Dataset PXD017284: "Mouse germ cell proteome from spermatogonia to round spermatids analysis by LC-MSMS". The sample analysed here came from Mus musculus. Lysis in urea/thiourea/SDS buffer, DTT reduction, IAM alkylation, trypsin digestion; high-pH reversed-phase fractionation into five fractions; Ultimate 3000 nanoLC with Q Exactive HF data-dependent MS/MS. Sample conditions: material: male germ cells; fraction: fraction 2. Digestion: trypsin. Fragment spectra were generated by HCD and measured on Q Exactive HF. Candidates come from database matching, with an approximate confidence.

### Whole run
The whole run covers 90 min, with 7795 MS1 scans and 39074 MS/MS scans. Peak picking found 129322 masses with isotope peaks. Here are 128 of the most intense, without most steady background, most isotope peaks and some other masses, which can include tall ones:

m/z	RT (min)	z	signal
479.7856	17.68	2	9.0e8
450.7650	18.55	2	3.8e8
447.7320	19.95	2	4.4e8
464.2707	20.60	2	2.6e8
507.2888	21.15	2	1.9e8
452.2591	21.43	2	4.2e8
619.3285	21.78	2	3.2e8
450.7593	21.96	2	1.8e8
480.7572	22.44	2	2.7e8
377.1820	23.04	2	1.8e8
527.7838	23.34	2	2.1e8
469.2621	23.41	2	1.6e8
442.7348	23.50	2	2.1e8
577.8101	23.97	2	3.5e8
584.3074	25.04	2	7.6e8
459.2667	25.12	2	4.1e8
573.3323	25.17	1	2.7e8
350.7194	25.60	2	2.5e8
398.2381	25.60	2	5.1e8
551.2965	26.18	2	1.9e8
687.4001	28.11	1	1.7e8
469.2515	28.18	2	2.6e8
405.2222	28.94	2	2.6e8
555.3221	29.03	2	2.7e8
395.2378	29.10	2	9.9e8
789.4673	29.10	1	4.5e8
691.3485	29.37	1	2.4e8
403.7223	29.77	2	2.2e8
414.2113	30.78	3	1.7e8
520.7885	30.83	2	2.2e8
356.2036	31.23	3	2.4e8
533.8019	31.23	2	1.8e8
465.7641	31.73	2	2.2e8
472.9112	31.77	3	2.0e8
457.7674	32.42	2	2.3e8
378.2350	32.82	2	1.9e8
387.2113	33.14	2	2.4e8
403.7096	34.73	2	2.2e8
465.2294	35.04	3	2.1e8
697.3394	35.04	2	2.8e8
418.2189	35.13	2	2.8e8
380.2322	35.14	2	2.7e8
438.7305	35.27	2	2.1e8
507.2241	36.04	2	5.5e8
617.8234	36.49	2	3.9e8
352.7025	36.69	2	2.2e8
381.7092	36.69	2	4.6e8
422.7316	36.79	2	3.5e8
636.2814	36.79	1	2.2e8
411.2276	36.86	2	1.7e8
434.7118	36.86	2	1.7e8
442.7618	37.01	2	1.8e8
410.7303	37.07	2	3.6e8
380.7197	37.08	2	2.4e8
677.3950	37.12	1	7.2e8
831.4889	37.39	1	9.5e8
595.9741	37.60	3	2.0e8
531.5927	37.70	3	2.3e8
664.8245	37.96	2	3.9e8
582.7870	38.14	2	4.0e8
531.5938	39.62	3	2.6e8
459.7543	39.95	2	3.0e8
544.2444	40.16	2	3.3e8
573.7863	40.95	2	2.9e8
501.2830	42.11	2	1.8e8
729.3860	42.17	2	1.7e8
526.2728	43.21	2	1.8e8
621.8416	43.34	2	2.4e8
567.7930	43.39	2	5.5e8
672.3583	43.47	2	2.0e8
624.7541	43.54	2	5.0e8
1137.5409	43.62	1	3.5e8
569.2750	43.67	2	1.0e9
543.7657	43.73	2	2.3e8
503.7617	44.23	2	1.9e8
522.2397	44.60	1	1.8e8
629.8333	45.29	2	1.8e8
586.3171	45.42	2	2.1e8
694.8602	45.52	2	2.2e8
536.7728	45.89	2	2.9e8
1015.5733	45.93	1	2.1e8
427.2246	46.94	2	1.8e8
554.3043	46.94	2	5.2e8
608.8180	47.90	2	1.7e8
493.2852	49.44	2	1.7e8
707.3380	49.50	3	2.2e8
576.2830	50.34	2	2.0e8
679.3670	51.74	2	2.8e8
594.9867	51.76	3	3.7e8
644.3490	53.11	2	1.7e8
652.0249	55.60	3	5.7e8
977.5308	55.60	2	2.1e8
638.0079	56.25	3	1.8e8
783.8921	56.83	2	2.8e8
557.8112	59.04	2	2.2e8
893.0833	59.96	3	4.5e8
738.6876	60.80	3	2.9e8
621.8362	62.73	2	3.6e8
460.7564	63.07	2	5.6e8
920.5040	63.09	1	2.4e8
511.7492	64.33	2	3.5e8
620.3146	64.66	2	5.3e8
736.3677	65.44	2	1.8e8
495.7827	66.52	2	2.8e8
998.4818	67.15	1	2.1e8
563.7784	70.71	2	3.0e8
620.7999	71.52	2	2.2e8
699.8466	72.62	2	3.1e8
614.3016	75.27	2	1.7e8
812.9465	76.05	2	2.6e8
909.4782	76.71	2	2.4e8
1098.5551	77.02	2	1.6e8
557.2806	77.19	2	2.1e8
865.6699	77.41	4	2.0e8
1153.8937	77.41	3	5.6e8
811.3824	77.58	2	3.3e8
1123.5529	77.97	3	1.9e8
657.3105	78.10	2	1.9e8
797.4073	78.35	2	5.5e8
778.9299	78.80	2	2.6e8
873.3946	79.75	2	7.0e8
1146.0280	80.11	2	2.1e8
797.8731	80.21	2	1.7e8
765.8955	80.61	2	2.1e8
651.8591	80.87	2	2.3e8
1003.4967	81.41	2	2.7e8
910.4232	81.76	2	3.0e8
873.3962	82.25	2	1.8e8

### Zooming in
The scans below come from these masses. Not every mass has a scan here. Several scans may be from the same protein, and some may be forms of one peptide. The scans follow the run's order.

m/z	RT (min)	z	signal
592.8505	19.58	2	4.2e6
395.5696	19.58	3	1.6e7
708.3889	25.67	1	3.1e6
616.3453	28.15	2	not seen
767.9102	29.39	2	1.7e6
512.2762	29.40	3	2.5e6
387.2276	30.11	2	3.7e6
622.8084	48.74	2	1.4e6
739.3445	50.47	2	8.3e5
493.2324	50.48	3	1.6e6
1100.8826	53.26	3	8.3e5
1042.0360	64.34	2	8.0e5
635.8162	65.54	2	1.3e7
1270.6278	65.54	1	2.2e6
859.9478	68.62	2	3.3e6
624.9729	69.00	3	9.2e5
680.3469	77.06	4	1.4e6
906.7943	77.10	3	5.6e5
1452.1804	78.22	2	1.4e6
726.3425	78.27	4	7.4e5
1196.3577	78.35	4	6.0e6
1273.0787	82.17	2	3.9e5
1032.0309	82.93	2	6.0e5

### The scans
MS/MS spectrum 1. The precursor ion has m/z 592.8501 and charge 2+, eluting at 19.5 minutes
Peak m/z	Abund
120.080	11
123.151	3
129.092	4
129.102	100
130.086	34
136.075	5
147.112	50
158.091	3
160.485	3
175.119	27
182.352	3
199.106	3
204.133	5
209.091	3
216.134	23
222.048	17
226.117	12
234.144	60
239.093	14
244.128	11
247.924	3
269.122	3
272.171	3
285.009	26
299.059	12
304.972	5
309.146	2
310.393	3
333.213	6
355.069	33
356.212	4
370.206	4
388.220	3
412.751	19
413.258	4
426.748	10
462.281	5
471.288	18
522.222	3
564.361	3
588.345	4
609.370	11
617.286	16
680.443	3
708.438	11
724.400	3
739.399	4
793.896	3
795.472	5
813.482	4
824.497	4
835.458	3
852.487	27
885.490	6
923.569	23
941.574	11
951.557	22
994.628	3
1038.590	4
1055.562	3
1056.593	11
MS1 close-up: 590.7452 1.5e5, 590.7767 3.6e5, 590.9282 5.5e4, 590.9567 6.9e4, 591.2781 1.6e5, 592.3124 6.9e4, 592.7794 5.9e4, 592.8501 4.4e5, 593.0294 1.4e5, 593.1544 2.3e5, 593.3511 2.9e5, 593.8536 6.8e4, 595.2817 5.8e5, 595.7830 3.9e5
Peak identities: 147.112 = y1, 234.144 = y2, 333.213 = y3, 941.574 = y8, 471.288 = y8++, 1056.593 = y9, 244.128 = b2, 739.399 = b6, 370.206 = b6++, 852.487 = b7, 426.748 = b7++, 951.557 = b8, 1038.590 = b9, 129.102 = y1-H2O, 130.086 = y1-NH3, 923.569 = y8-H2O, 462.281 = y8-H2O++, 226.117 = b2-H2O, 835.458 = b7-NH3, 216.134 = a2, 824.497 = a7
Proposed peptides:
  KDERPILVSK (almost certain)
Source protein: Ubiquitin carboxyl-terminal hydrolase 26 (Usp26, Q99MX1)

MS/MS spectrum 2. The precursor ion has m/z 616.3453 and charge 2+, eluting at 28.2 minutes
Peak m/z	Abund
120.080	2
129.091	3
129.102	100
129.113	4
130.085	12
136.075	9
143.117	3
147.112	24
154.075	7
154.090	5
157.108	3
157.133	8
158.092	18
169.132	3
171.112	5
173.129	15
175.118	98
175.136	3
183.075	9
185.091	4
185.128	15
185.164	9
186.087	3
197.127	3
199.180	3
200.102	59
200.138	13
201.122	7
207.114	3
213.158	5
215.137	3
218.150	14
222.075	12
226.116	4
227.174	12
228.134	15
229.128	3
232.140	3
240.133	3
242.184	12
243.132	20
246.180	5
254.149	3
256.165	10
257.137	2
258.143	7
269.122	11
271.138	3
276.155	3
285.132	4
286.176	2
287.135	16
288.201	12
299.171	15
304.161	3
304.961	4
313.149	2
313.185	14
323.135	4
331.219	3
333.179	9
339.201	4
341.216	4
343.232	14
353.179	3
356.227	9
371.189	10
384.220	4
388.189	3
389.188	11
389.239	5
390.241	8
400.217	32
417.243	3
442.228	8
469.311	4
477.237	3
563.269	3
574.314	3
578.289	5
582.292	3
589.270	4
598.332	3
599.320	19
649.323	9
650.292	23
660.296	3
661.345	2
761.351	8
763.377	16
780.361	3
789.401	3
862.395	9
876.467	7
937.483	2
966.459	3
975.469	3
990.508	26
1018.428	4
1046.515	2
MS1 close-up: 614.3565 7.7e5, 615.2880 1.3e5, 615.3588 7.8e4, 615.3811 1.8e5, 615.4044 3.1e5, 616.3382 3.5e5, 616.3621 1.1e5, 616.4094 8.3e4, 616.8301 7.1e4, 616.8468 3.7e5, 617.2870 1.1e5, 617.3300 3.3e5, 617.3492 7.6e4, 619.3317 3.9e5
Peak identities: 147.112 = y1, 218.150 = y2, 333.179 = y3, 563.269 = y5, 650.292 = y6, 763.377 = y7, 876.467 = y8, 990.508 = y9, 242.184 = b2, 356.227 = b3, 469.311 = b4, 129.102 = y1-H2O, 130.085 = y1-NH3, 200.138 = y2-H2O, 201.122 = y2-NH3, 339.201 = b3-NH3
Proposed peptides:
  IKNIISTEDAK (almost certain)
Source protein: Splicing factor C9orf78 homolog (Q3TQI7)

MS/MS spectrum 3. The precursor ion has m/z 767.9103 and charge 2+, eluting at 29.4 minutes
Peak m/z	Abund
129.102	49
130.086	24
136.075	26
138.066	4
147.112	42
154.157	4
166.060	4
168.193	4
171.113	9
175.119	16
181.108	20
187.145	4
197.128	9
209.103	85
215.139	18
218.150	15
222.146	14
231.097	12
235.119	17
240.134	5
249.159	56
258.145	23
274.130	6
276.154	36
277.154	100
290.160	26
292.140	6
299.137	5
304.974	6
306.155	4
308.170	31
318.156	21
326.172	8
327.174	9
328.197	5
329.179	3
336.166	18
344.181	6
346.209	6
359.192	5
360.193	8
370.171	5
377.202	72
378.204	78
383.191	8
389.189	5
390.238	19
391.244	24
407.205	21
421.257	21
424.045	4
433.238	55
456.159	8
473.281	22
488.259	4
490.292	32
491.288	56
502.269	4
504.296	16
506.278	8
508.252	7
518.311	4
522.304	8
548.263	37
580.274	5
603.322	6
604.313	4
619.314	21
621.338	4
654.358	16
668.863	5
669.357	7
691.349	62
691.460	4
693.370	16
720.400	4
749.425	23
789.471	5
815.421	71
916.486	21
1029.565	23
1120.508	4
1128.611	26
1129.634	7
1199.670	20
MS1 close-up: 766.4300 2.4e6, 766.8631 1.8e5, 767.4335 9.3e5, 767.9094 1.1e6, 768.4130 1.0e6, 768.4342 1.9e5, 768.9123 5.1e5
Peak identities: 147.112 = y1, 218.150 = y2, 346.209 = y3, 433.238 = y4, 548.263 = y5, 619.314 = y6, 815.421 = y8, 916.486 = y9, 1029.565 = y10, 1128.611 = y11, 1199.670 = y12, 668.863 = y13++, 336.166 = b3, 407.205 = b4, 506.278 = b5, 720.400 = b7, 129.102 = y1-H2O, 130.086 = y1-NH3, 328.197 = y3-H2O, 329.179 = y3-NH3, 318.156 = b3-H2O, 389.189 = b4-H2O, 488.259 = b5-H2O, 171.113 = a2, 308.170 = a3, 306.155 = int(PHA), 383.191 = int(PVAN(deam)), 421.257 = int(HAVL), 518.311 = int(PHAVL)
Proposed peptides:
  TPHAVLTPVAN(deam)SQAK (almost certain)
Source protein: Nuclear pore complex protein Nup214 (Nup214, Q80U93)

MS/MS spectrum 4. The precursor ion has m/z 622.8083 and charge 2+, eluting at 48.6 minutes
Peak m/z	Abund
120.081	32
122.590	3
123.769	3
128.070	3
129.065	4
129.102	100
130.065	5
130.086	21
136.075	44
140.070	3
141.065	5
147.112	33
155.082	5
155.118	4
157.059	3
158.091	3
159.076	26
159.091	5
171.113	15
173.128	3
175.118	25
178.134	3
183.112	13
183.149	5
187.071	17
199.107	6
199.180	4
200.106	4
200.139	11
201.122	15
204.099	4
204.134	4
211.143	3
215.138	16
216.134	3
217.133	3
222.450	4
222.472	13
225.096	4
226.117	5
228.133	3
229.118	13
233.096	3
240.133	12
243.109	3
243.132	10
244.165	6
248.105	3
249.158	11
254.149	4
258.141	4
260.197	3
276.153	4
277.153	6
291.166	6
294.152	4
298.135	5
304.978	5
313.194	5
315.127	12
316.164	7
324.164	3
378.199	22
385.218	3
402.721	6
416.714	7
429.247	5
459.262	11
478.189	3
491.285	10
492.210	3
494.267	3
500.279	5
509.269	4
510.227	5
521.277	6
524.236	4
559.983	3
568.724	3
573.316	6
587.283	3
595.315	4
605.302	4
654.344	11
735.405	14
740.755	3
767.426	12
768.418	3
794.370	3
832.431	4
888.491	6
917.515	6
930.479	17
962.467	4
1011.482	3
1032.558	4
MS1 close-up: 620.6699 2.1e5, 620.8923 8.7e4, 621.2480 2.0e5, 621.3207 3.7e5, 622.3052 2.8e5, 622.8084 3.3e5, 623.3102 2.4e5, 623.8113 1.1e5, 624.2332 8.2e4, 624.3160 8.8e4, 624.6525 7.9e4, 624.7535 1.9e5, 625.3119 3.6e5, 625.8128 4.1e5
Peak identities: 147.112 = y1, 291.166 = y3, 378.199 = y4, 491.285 = y5, 654.344 = y6, 767.426 = y7, 930.479 = y8, 187.071 = b2, 315.127 = b3, 478.189 = b4, 1011.482 = b9, 129.102 = y1-H2O, 130.086 = y1-NH3, 216.134 = y2-H2O, 159.076 = a2, 136.075 = immonium Y
Proposed peptides:
  DAQYLYLSGSK (almost certain)
Source protein: tRNA wybutosine-synthesizing protein 5 (Tyw5, A2RSX7)

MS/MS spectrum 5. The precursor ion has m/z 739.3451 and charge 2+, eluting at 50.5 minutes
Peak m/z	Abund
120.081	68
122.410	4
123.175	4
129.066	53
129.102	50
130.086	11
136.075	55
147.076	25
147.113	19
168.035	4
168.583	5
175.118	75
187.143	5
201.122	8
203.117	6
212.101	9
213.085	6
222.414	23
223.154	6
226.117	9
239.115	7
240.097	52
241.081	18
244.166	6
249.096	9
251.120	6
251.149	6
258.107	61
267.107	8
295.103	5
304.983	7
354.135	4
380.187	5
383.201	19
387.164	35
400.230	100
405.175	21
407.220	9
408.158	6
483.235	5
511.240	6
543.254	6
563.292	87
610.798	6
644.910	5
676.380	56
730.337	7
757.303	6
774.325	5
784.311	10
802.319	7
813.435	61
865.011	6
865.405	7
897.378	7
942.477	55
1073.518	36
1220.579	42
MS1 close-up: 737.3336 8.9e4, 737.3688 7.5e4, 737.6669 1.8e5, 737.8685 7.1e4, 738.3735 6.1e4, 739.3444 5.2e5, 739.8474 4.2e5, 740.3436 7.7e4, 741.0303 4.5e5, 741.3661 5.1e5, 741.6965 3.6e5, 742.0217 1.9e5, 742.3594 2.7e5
Peak identities: 175.118 = y1, 400.230 = y3, 563.292 = y4, 676.380 = y5, 813.435 = y6, 407.220 = y6++, 942.477 = y7, 1073.518 = y8, 1220.579 = y9, 610.798 = y9++, 258.107 = b2, 405.175 = b3, 802.319 = b6, 383.201 = y3-NH3, 240.097 = b2-H2O, 241.081 = b2-NH3, 387.164 = b3-H2O, 784.311 = b6-H2O, 774.325 = a6, 730.337 = parent-H2O++, 223.154 = int(HL-CO), 226.117 = int(PQ), 239.115 = int(EH-CO), 249.096 = int(EH-H2O), 251.149 = int(HL), 267.107 = int(EH), 408.158 = int(FME), 543.254 = int(EHLY), 120.081 = immonium F, 136.075 = immonium Y
Proposed peptides:
  EQFMEHLYPQR (almost certain)
Source protein: tRNA wybutosine-synthesizing protein 5 (Tyw5, A2RSX7)

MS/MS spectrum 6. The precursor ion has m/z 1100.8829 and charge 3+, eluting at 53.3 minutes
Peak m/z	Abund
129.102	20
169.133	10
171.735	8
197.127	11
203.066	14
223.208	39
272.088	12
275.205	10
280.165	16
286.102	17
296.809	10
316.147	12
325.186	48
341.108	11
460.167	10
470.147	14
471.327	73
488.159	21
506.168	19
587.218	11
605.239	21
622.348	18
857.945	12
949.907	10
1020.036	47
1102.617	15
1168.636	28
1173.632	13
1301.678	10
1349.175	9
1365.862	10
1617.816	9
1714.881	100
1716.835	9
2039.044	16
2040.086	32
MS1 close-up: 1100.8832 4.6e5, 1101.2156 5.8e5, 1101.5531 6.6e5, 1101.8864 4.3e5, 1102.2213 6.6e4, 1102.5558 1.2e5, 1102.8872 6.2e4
Peak identities: 275.205 = y2, 471.327 = y4, 1102.617 = y10, 1173.632 = y11, 1301.678 = y12, 1617.816 = y15, 1714.881 = y16, 857.945 = y16++, 2039.044 = y19, 1020.036 = y19++, 1168.636 = y22++, 203.066 = b2, 506.168 = b5, 605.239 = b6, 129.102 = y1-H2O, 272.088 = b3-H2O, 488.159 = b5-H2O, 587.218 = b6-H2O, 169.133 = int(PV-CO), 197.127 = int(PV), 316.147 = int(SEV), 325.186 = int(PVQ), 622.348 = int(PSLPVQ)
Proposed peptides:
  SDSSEVSATTPSLPVQPQSTQASLQTSDPVKK (highly likely)
Source protein: Nuclear pore complex protein Nup214 (Nup214, Q80U93)

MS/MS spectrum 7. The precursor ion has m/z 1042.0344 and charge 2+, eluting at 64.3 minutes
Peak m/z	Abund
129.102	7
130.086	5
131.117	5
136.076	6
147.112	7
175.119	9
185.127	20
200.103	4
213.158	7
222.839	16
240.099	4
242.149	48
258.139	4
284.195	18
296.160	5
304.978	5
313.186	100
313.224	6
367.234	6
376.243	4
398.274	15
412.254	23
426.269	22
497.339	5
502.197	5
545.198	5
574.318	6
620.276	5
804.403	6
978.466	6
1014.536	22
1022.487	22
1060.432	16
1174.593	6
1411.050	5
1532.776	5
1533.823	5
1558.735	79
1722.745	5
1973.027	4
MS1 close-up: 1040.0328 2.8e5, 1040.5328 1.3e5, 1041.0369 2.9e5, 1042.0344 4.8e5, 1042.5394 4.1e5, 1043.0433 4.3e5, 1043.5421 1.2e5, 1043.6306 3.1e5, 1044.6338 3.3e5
Peak identities: 147.112 = y1, 574.318 = y5, 804.403 = y7, 1014.536 = y9, 1558.735 = y14, 242.149 = b2, 313.186 = b3, 426.269 = b4, 129.102 = y1-H2O, 130.086 = y1-NH3, 313.224 = y3-H2O, 296.160 = b3-NH3, 398.274 = a4, 185.127 = int(AL), 200.103 = int(QA), 213.158 = int(LV), 284.195 = int(ALV), 412.254 = int(QALV), 545.198 = int(PSAEC(cam))
Proposed peptides:
  LQALVPSAEC(cam)PITEENLAK (almost certain)
Source protein: Germinal-center associated nuclear protein (Mcm3ap, Q9WUU9)

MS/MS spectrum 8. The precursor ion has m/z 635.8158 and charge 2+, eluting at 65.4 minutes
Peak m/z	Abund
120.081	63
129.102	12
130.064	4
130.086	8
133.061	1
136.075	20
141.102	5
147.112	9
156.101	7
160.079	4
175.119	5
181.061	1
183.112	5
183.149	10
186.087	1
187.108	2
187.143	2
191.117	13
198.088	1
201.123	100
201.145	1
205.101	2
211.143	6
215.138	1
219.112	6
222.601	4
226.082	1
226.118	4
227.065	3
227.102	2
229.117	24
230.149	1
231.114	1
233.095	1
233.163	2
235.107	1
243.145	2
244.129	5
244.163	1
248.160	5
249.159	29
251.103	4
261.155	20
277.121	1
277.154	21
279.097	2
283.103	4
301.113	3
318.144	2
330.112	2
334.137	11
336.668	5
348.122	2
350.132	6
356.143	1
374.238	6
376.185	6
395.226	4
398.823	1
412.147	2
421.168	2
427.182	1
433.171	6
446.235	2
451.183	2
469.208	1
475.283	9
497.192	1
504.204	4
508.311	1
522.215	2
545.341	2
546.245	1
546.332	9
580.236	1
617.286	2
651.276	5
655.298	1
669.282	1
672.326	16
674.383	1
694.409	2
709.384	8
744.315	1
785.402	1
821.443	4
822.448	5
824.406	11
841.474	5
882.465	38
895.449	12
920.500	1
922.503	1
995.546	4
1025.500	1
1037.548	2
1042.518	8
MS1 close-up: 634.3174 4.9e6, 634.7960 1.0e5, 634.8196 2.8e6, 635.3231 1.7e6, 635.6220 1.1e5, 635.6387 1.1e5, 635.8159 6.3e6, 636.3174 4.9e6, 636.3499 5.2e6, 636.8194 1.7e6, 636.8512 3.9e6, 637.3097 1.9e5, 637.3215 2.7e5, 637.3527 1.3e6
Peak identities: 147.112 = y1, 261.155 = y2, 374.238 = y3, 475.283 = y4, 709.384 = y6, 824.406 = y7, 895.449 = y8, 1042.518 = y9, 229.117 = b2, 376.185 = b3, 129.102 = y1-H2O, 130.086 = y1-NH3, 243.145 = y2-H2O, 244.129 = y2-NH3, 1025.500 = y9-NH3, 201.123 = a2, 187.143 = int(TI-CO), 191.117 = int(FA-CO), 215.138 = int(TI), 219.112 = int(FA), 235.107 = int(YA), 251.103 = int(DY-CO), 279.097 = int(DY), 334.137 = int(FAD), 350.132 = int(ADY), 421.168 = int(ADYA), 451.183 = int(DYAT), 120.081 = immonium F, 136.075 = immonium Y
Proposed peptides:
  DIFADYATINK (almost certain)
Source protein: Ubiquitin carboxyl-terminal hydrolase 26 (Usp26, Q99MX1)
Another precursor seems to contribute: IYIPLPEEAAR/2 at m/z 636.35, with 175.119 = y1, 277.154 = b2, 446.235 = y4, 672.326 = y6, 882.465 = y8, 995.546 = y9

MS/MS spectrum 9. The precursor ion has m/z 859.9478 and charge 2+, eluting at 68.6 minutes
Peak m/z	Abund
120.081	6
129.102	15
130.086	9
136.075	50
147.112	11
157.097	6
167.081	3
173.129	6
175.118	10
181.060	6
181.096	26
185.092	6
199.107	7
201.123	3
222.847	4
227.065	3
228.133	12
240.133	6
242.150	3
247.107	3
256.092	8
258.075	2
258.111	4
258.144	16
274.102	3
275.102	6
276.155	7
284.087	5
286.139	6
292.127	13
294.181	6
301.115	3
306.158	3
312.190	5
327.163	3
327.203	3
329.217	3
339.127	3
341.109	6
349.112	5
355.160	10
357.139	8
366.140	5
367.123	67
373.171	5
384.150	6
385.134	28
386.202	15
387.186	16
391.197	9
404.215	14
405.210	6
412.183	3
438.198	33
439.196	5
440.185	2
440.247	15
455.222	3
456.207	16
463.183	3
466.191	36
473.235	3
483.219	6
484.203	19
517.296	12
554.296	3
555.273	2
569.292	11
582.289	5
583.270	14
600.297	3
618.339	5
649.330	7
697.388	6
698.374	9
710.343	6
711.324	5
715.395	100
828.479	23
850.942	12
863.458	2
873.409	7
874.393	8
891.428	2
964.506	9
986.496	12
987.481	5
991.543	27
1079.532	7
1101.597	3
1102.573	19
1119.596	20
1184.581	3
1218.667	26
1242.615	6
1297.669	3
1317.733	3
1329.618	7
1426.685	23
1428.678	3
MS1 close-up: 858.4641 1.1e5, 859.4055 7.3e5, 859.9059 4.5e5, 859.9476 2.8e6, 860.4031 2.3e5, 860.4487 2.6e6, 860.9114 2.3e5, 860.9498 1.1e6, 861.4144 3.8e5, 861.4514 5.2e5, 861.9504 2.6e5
Peak identities: 147.112 = y1, 276.155 = y2, 404.215 = y3, 517.296 = y4, 618.339 = y5, 715.395 = y6, 828.479 = y7, 991.543 = y8, 1119.596 = y9, 1218.667 = y10, 1317.733 = y11, 301.115 = b3, 600.297 = b6, 129.102 = y1-H2O, 130.086 = y1-NH3, 258.144 = y2-H2O, 386.202 = y3-H2O, 387.186 = y3-NH3, 697.388 = y6-H2O, 698.374 = y6-NH3, 1101.597 = y9-H2O, 1102.573 = y9-NH3, 227.065 = b2-NH3, 284.087 = b3-NH3, 384.150 = b4-H2O, 385.134 = b4-NH3, 483.219 = b5-H2O, 484.203 = b5-NH3, 582.289 = b6-H2O, 583.270 = b6-NH3, 710.343 = b7-H2O, 711.324 = b7-NH3, 873.409 = b8-H2O, 874.393 = b8-NH3, 986.496 = b9-H2O, 987.481 = b9-NH3, 1184.581 = b11-H2O, 1297.669 = b12-H2O, 850.942 = parent-H2O++, 173.129 = int(TV-CO), 181.096 = int(PT-H2O), 199.107 = int(PT), 201.123 = int(TV), 228.133 = int(VQ), 242.150 = int(LQ), 256.092 = int(N(deam)GT-H2O), 274.102 = int(N(deam)GT), 292.127 = int(QY), 294.181 = int(LPT-H2O), 312.190 = int(LPT), 327.203 = int(VVQ), 373.171 = int(N(deam)GTV), 391.197 = int(VQY), 405.210 = int(QYL), 440.247 = int(PTLQ), 569.292 = int(PTLQE), 136.075 = immonium Y
Proposed peptides:
  QN(deam)GTVVQYLPTLQEK (almost certain)
Source protein: Nuclear pore complex protein Nup214 (Nup214, Q80U93)

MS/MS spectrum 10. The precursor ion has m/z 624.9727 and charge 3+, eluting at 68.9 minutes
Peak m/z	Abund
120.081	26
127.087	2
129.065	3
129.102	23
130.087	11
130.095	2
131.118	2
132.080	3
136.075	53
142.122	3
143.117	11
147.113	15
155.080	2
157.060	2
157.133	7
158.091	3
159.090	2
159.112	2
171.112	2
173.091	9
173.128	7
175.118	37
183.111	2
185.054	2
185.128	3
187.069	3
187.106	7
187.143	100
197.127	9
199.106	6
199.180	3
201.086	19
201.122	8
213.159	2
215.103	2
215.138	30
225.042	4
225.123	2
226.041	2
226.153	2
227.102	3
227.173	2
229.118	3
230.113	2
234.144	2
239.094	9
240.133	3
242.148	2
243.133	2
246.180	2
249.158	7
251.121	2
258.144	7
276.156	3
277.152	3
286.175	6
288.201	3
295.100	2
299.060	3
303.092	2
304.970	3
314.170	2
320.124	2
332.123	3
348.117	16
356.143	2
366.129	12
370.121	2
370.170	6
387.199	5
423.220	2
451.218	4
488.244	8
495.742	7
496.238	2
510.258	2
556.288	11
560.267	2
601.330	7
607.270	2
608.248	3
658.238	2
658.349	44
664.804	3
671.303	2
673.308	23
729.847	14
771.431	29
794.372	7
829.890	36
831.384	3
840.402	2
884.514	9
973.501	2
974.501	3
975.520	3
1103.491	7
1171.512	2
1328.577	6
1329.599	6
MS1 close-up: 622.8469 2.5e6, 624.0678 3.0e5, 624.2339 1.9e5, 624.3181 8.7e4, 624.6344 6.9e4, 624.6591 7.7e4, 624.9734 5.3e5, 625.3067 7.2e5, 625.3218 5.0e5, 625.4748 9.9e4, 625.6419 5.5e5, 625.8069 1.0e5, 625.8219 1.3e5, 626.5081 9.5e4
Peak identities: 175.118 = y1, 556.288 = y4, 495.742 = y7++, 560.267 = y8++, 673.308 = y10++, 729.847 = y11++, 794.372 = y12++, 829.890 = y13++, 215.138 = b2, 286.175 = b3, 158.091 = y1-NH3, 1328.577 = y10-NH3, 197.127 = b2-H2O, 187.143 = a2, 157.133 = int(LA-CO), 173.091 = int(AE-CO), 185.128 = int(LA), 199.106 = int(PE-CO), 201.086 = int(AE), 225.123 = int(EL-H2O), 227.102 = int(PE), 243.133 = int(EL), 314.170 = int(LAE), 356.143 = int(PEE), 120.081 = immonium F, 136.075 = immonium Y
Proposed peptides:
  TLAELPEEYRDFYAR (almost certain)
Source protein: tRNA wybutosine-synthesizing protein 5 (Tyw5, A2RSX7)

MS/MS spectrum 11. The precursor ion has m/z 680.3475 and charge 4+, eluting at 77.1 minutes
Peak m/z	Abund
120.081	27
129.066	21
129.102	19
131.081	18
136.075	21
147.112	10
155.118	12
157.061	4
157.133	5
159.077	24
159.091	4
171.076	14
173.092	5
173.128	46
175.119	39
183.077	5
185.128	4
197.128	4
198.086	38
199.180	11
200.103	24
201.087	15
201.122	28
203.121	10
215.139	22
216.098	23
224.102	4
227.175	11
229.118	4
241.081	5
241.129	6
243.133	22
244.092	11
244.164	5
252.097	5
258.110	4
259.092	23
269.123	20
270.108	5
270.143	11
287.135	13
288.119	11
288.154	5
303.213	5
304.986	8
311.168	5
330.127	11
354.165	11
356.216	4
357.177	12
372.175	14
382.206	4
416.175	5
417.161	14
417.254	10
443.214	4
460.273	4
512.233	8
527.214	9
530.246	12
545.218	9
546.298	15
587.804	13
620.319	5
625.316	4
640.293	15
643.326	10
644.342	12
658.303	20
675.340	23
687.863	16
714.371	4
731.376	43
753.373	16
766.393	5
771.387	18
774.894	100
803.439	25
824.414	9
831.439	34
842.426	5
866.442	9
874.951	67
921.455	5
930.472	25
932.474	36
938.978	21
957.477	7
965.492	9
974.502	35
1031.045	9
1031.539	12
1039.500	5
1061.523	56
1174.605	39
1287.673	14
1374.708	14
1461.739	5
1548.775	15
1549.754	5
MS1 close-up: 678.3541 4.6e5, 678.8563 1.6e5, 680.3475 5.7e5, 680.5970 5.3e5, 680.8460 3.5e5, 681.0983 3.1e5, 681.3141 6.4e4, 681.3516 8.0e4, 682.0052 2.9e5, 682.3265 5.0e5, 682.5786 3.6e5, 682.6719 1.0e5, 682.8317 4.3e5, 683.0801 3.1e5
Peak identities: 175.119 = y1, 303.213 = y2, 417.254 = y3, 546.298 = y4, 675.340 = y5, 803.439 = y6, 932.474 = y7, 1061.523 = y8, 1174.605 = y9, 587.804 = y9++, 1287.673 = y10, 644.342 = y10++, 1374.708 = y11, 687.863 = y11++, 1461.739 = y12, 731.376 = y12++, 1548.775 = y13, 774.894 = y13++, 831.439 = y14++, 874.951 = y15++, 938.978 = y16++, 974.502 = y17++, 1031.045 = y18++, 129.066 = b2, 216.098 = b3, 287.135 = b4, 416.175 = b5, 545.218 = b6, 658.303 = b7, 771.387 = b8, 842.426 = b9, 766.393 = y13-NH3++, 866.442 = y15-NH3++, 930.472 = y16-NH3++, 965.492 = y17-H2O++, 198.086 = b3-H2O, 269.123 = b4-H2O, 527.214 = b6-H2O, 640.293 = b7-H2O, 753.373 = b8-H2O, 824.414 = b9-H2O, 1039.500 = b11-H2O, 131.081 = int(AS-CO), 157.133 = int(LA-CO), 159.077 = int(AS), 173.092 = int(AE-CO), 173.128 = int(SL-CO), 183.077 = int(AE-H2O), 185.128 = int(LA), 199.180 = int(LL-CO), 200.103 = int(AQ), 201.087 = int(AE), 201.122 = int(SL), 215.139 = int(EL-CO), 227.175 = int(LL), 241.081 = int(EE-H2O), 243.133 = int(EL), 244.092 = int(EN), 259.092 = int(EE), 270.108 = int(SAE-H2O), 270.143 = int(SLS-H2O), 288.119 = int(SAE), 288.154 = int(SLS), 330.127 = int(AEE), 354.165 = int(EEL-H2O), 356.216 = int(ELL), 372.175 = int(EEL), 417.161 = int(SAEE), 443.214 = int(AEEL), 1031.539 = y18++ iso1
Proposed peptides:
  GASAEELLAQSLSSSLLEEKEENKR (almost certain)
Source protein: Germinal-center associated nuclear protein (Mcm3ap, Q9WUU9)

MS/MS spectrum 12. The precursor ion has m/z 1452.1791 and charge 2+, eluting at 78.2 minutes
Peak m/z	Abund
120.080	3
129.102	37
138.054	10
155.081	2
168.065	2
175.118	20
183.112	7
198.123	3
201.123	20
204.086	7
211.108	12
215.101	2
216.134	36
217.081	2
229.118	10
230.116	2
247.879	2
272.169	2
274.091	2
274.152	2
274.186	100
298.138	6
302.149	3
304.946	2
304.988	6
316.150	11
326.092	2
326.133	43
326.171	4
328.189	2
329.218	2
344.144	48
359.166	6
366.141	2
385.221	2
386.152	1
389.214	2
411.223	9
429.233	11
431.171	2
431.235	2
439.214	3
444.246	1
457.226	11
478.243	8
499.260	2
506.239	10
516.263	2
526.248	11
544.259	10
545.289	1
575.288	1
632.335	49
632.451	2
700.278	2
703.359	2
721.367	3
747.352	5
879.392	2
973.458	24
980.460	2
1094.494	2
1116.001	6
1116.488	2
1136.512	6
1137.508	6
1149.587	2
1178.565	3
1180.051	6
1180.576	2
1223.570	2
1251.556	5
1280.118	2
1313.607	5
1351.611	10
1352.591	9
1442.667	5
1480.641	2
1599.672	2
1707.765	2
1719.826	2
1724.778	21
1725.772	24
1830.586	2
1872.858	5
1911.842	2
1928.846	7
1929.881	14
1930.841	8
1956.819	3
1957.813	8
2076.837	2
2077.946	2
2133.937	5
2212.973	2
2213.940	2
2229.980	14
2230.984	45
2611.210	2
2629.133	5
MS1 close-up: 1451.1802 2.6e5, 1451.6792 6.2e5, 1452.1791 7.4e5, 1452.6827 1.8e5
Peak identities: 175.118 = y1, 274.186 = y2, 389.214 = y3, 632.335 = y6, 747.352 = y7, 973.458 = y9, 1136.512 = y10, 1251.556 = y11, 1352.591 = y12, 1725.772 = y15, 1872.858 = y16, 2133.937 = y19, 2230.984 = y20, 1116.001 = y20++, 1180.051 = y21++, 1223.570 = y22++, 1280.118 = y23++, 229.118 = b2, 344.144 = b3, 457.226 = b4, 544.259 = b5, 1929.881 = b17, 2629.133 = b24, 1707.765 = y15-H2O, 2212.973 = y20-H2O, 2213.940 = y20-NH3, 211.108 = b2-H2O, 326.133 = b3-H2O, 439.214 = b4-H2O, 526.248 = b5-H2O, 1911.842 = b17-H2O, 201.123 = a2, 316.150 = a3, 429.233 = a4, 516.263 = a5, 1442.667 = parent-H2O++, 155.081 = int(PG), 198.123 = int(SK-H2O), 215.101 = int(VD), 216.134 = int(SK), 217.081 = int(TN(deam)), 302.149 = int(PGF), 328.189 = int(VDI), 329.218 = int(ISK), 444.246 = int(DISK), 506.239 = int(PGFGF), 120.080 = immonium F, 1137.508 = y10 iso1
Proposed peptides:
  EVDISKPGFGFPFETN(deam)YPEDSGVDVR with an M+1 precursor (highly likely)
Source protein: Ubiquitin carboxyl-terminal hydrolase 26 (Usp26, Q99MX1)

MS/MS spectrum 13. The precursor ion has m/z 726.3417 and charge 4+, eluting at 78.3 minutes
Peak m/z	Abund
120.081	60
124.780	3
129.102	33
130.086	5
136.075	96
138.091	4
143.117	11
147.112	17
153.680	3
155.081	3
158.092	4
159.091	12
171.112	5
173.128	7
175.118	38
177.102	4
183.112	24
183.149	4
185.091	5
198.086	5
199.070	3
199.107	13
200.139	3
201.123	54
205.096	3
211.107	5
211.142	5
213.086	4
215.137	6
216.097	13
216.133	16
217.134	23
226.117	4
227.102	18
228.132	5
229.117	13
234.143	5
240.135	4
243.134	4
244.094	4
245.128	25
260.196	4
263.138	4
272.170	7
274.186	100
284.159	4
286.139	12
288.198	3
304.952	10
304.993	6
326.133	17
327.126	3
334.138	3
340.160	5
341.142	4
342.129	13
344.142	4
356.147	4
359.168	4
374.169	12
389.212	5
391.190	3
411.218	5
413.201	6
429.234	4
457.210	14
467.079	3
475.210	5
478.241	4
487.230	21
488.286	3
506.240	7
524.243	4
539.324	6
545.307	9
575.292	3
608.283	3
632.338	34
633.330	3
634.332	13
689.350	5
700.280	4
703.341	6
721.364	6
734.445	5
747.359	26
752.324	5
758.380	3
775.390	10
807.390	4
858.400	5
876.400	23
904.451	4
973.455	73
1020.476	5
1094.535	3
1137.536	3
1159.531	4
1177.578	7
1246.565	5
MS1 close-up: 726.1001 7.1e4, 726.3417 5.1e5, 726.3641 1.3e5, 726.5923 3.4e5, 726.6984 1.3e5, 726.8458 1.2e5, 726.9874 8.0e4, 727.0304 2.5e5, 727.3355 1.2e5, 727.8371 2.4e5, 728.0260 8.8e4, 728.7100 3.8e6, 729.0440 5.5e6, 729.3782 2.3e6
Peak identities: 175.118 = y1, 274.186 = y2, 389.212 = y3, 488.286 = y4, 545.307 = y5, 632.338 = y6, 747.359 = y7, 876.400 = y8, 973.455 = y9, 487.230 = y9++, 229.117 = b2, 344.142 = b3, 1177.578 = b11, 158.092 = y1-NH3, 858.400 = y8-H2O, 211.107 = b2-H2O, 326.133 = b3-H2O, 478.241 = b9-H2O++, 201.123 = a2, 155.081 = int(PG), 177.102 = int(GF-CO), 198.086 = int(TN-H2O), 199.107 = int(PE-CO), 205.096 = int(GF), 216.097 = int(TN), 216.133 = int(SK), 217.134 = int(FP-CO), 227.102 = int(PE), 245.128 = int(FP), 342.129 = int(PED), 359.168 = int(PGFG), 374.169 = int(PFE), 506.240 = int(PGFGF), 752.324 = int(PFETNY), 120.081 = immonium F, 136.075 = immonium Y
Proposed peptides:
  EVDISKPGFGFPFETNYPEDSGVDVR with an M+1 precursor (highly likely)
Source protein: Ubiquitin carboxyl-terminal hydrolase 26 (Usp26, Q99MX1)

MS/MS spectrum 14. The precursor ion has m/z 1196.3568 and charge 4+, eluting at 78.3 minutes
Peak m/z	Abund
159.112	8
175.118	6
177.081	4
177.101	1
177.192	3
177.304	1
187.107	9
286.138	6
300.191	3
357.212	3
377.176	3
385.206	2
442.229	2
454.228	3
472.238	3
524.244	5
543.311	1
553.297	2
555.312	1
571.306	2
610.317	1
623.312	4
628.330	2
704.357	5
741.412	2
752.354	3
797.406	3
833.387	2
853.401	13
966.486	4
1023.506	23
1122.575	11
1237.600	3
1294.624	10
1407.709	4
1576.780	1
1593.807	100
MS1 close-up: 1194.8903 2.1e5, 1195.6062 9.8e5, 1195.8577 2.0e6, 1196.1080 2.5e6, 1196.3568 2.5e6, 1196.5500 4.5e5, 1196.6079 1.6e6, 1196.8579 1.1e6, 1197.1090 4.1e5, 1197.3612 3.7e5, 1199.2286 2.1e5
Peak identities: 623.312 = y10++, 1593.807 = y27++, 286.138 = int(STP)
Proposed peptides:
  ITTDPEVLATQLNSLPGLTYSPHVYSTPKHYIRFTSPFFSEK (less likely)

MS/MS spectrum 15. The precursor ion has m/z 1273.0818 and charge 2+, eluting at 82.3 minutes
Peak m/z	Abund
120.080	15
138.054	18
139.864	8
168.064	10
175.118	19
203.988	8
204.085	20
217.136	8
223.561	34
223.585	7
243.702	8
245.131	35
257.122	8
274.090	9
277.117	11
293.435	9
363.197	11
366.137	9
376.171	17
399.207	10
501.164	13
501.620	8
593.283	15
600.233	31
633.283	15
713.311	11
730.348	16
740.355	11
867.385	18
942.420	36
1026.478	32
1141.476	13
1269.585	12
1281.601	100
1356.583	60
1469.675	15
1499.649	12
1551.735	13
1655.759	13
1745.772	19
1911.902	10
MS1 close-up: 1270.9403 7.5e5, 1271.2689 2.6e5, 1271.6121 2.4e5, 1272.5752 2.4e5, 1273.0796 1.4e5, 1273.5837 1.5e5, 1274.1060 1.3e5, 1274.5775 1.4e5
Peak identities: 175.118 = y1, 363.197 = y3, 593.283 = y5, 740.355 = y6, 1026.478 = y9, 1269.585 = y11, 1356.583 = y12, 1469.675 = y13, 1655.759 = y14, 1911.902 = y16, 277.117 = b2, 633.283 = b5, 120.080 = immonium F
Proposed peptides:
  FEDQLQQWLSQDSQAFTESTR with an M+1 precursor (almost certain)
Source protein: Germinal-center associated nuclear protein (Mcm3ap, Q9WUU9)

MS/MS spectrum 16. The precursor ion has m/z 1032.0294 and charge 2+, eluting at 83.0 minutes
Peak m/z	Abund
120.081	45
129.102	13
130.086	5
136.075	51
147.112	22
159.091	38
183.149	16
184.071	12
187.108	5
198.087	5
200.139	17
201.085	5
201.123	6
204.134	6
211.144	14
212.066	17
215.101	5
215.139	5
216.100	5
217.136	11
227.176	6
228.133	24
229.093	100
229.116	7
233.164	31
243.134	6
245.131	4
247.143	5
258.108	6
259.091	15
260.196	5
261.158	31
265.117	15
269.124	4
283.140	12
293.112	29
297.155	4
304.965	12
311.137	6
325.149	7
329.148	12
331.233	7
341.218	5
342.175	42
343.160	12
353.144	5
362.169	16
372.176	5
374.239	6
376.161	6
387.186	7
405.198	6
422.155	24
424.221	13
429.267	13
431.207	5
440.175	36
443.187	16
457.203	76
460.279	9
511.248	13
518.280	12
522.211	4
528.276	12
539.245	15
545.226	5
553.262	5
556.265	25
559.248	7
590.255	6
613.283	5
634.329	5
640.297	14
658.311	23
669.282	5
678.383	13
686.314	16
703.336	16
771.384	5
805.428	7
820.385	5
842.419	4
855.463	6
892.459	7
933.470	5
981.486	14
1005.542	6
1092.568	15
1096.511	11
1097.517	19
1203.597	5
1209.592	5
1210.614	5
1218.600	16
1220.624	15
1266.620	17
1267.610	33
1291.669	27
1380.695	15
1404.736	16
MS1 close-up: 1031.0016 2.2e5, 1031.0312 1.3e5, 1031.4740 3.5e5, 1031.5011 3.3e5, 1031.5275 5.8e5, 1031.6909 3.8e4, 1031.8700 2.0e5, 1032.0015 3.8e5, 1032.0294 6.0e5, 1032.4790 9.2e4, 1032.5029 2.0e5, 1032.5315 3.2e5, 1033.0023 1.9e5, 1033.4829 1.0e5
Peak identities: 147.112 = y1, 405.198 = y3, 518.280 = y4, 805.428 = y7, 892.459 = y8, 1005.542 = y9, 1092.568 = y10, 1220.624 = y11, 1291.669 = y12, 1404.736 = y13, 216.100 = b3, 545.226 = b6, 658.311 = b7, 771.384 = b8, 842.419 = b9, 129.102 = y1-H2O, 130.086 = y1-NH3, 387.186 = y3-H2O, 1203.597 = y11-NH3, 198.087 = b3-H2O, 269.124 = b4-H2O, 640.297 = b7-H2O
Proposed peptides:
  GASAEELLAQSLSSSLLEEK with an M+1 precursor (almost certain)
Source protein: Germinal-center associated nuclear protein (Mcm3ap, Q9WUU9)

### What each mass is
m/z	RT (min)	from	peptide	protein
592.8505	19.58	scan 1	KDERPILVSK	Usp26
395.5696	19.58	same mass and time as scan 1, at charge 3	KDERPILVSK	Usp26
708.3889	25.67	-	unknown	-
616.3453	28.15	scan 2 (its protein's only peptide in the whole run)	IKNIISTEDAK	Splicing factor C9orf78 homolog (Q3TQI7) (rests on one peptide)
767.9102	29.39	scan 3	TPHAVLTPVAN(deam)SQAK	Nup214
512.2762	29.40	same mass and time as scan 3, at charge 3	TPHAVLTPVAN(deam)SQAK	Nup214
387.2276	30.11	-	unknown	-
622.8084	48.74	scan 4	DAQYLYLSGSK	Tyw5
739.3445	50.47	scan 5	EQFMEHLYPQR	Tyw5
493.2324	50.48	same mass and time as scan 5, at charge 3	EQFMEHLYPQR	Tyw5
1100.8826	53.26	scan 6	SDSSEVSATTPSLPVQPQSTQASLQTSDPVKK	Nup214
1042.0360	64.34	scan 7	LQALVPSAEC(cam)PITEENLAK	Mcm3ap
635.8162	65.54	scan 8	DIFADYATINK	Usp26
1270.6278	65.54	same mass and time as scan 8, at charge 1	DIFADYATINK	Usp26
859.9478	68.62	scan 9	QN(deam)GTVVQYLPTLQEK	Nup214
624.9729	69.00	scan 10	TLAELPEEYRDFYAR	Tyw5
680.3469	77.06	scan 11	GASAEELLAQSLSSSLLEEKEENKR	Mcm3ap
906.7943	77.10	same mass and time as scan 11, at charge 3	GASAEELLAQSLSSSLLEEKEENKR	Mcm3ap
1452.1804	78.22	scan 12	EVDISKPGFGFPFETN(deam)YPEDSGVDVR with an M+1 precursor	Usp26
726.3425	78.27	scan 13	EVDISKPGFGFPFETNYPEDSGVDVR with an M+1 precursor	Usp26
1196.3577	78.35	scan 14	ITTDPEVLATQLNSLPGLTYSPHVYSTPKHYIRFTSPFFSEK (only a guess)	-
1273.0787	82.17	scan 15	FEDQLQQWLSQDSQAFTESTR with an M+1 precursor	Mcm3ap
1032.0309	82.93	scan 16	GASAEELLAQSLSSSLLEEK with an M+1 precursor	Mcm3ap

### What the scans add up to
- Scans 1, 8, 12 and 13: 3 peptides of Ubiquitin carboxyl-terminal hydrolase 26 (Usp26, Q99MX1). These scans cover residues 219-244, 410-420 and 524-533 of its 835 residues.
- Scans 3, 6 and 9: 3 peptides of Nuclear pore complex protein Nup214 (Nup214, Q80U93). These scans cover residues 212-226, 1156-1170 and 1518-1549 of its 2085 residues.
- Scans 4, 5 and 10: 3 peptides of tRNA wybutosine-synthesizing protein 5 (Tyw5, A2RSX7). These scans cover residues 17-27, 184-194 and 285-299 of its 315 residues.
- Scans 7, 11, 15 and 16: 4 peptides of Germinal-center associated nuclear protein (Mcm3ap, Q9WUU9). These scans cover residues 1268-1286 and 1845-1890 of its 1971 residues.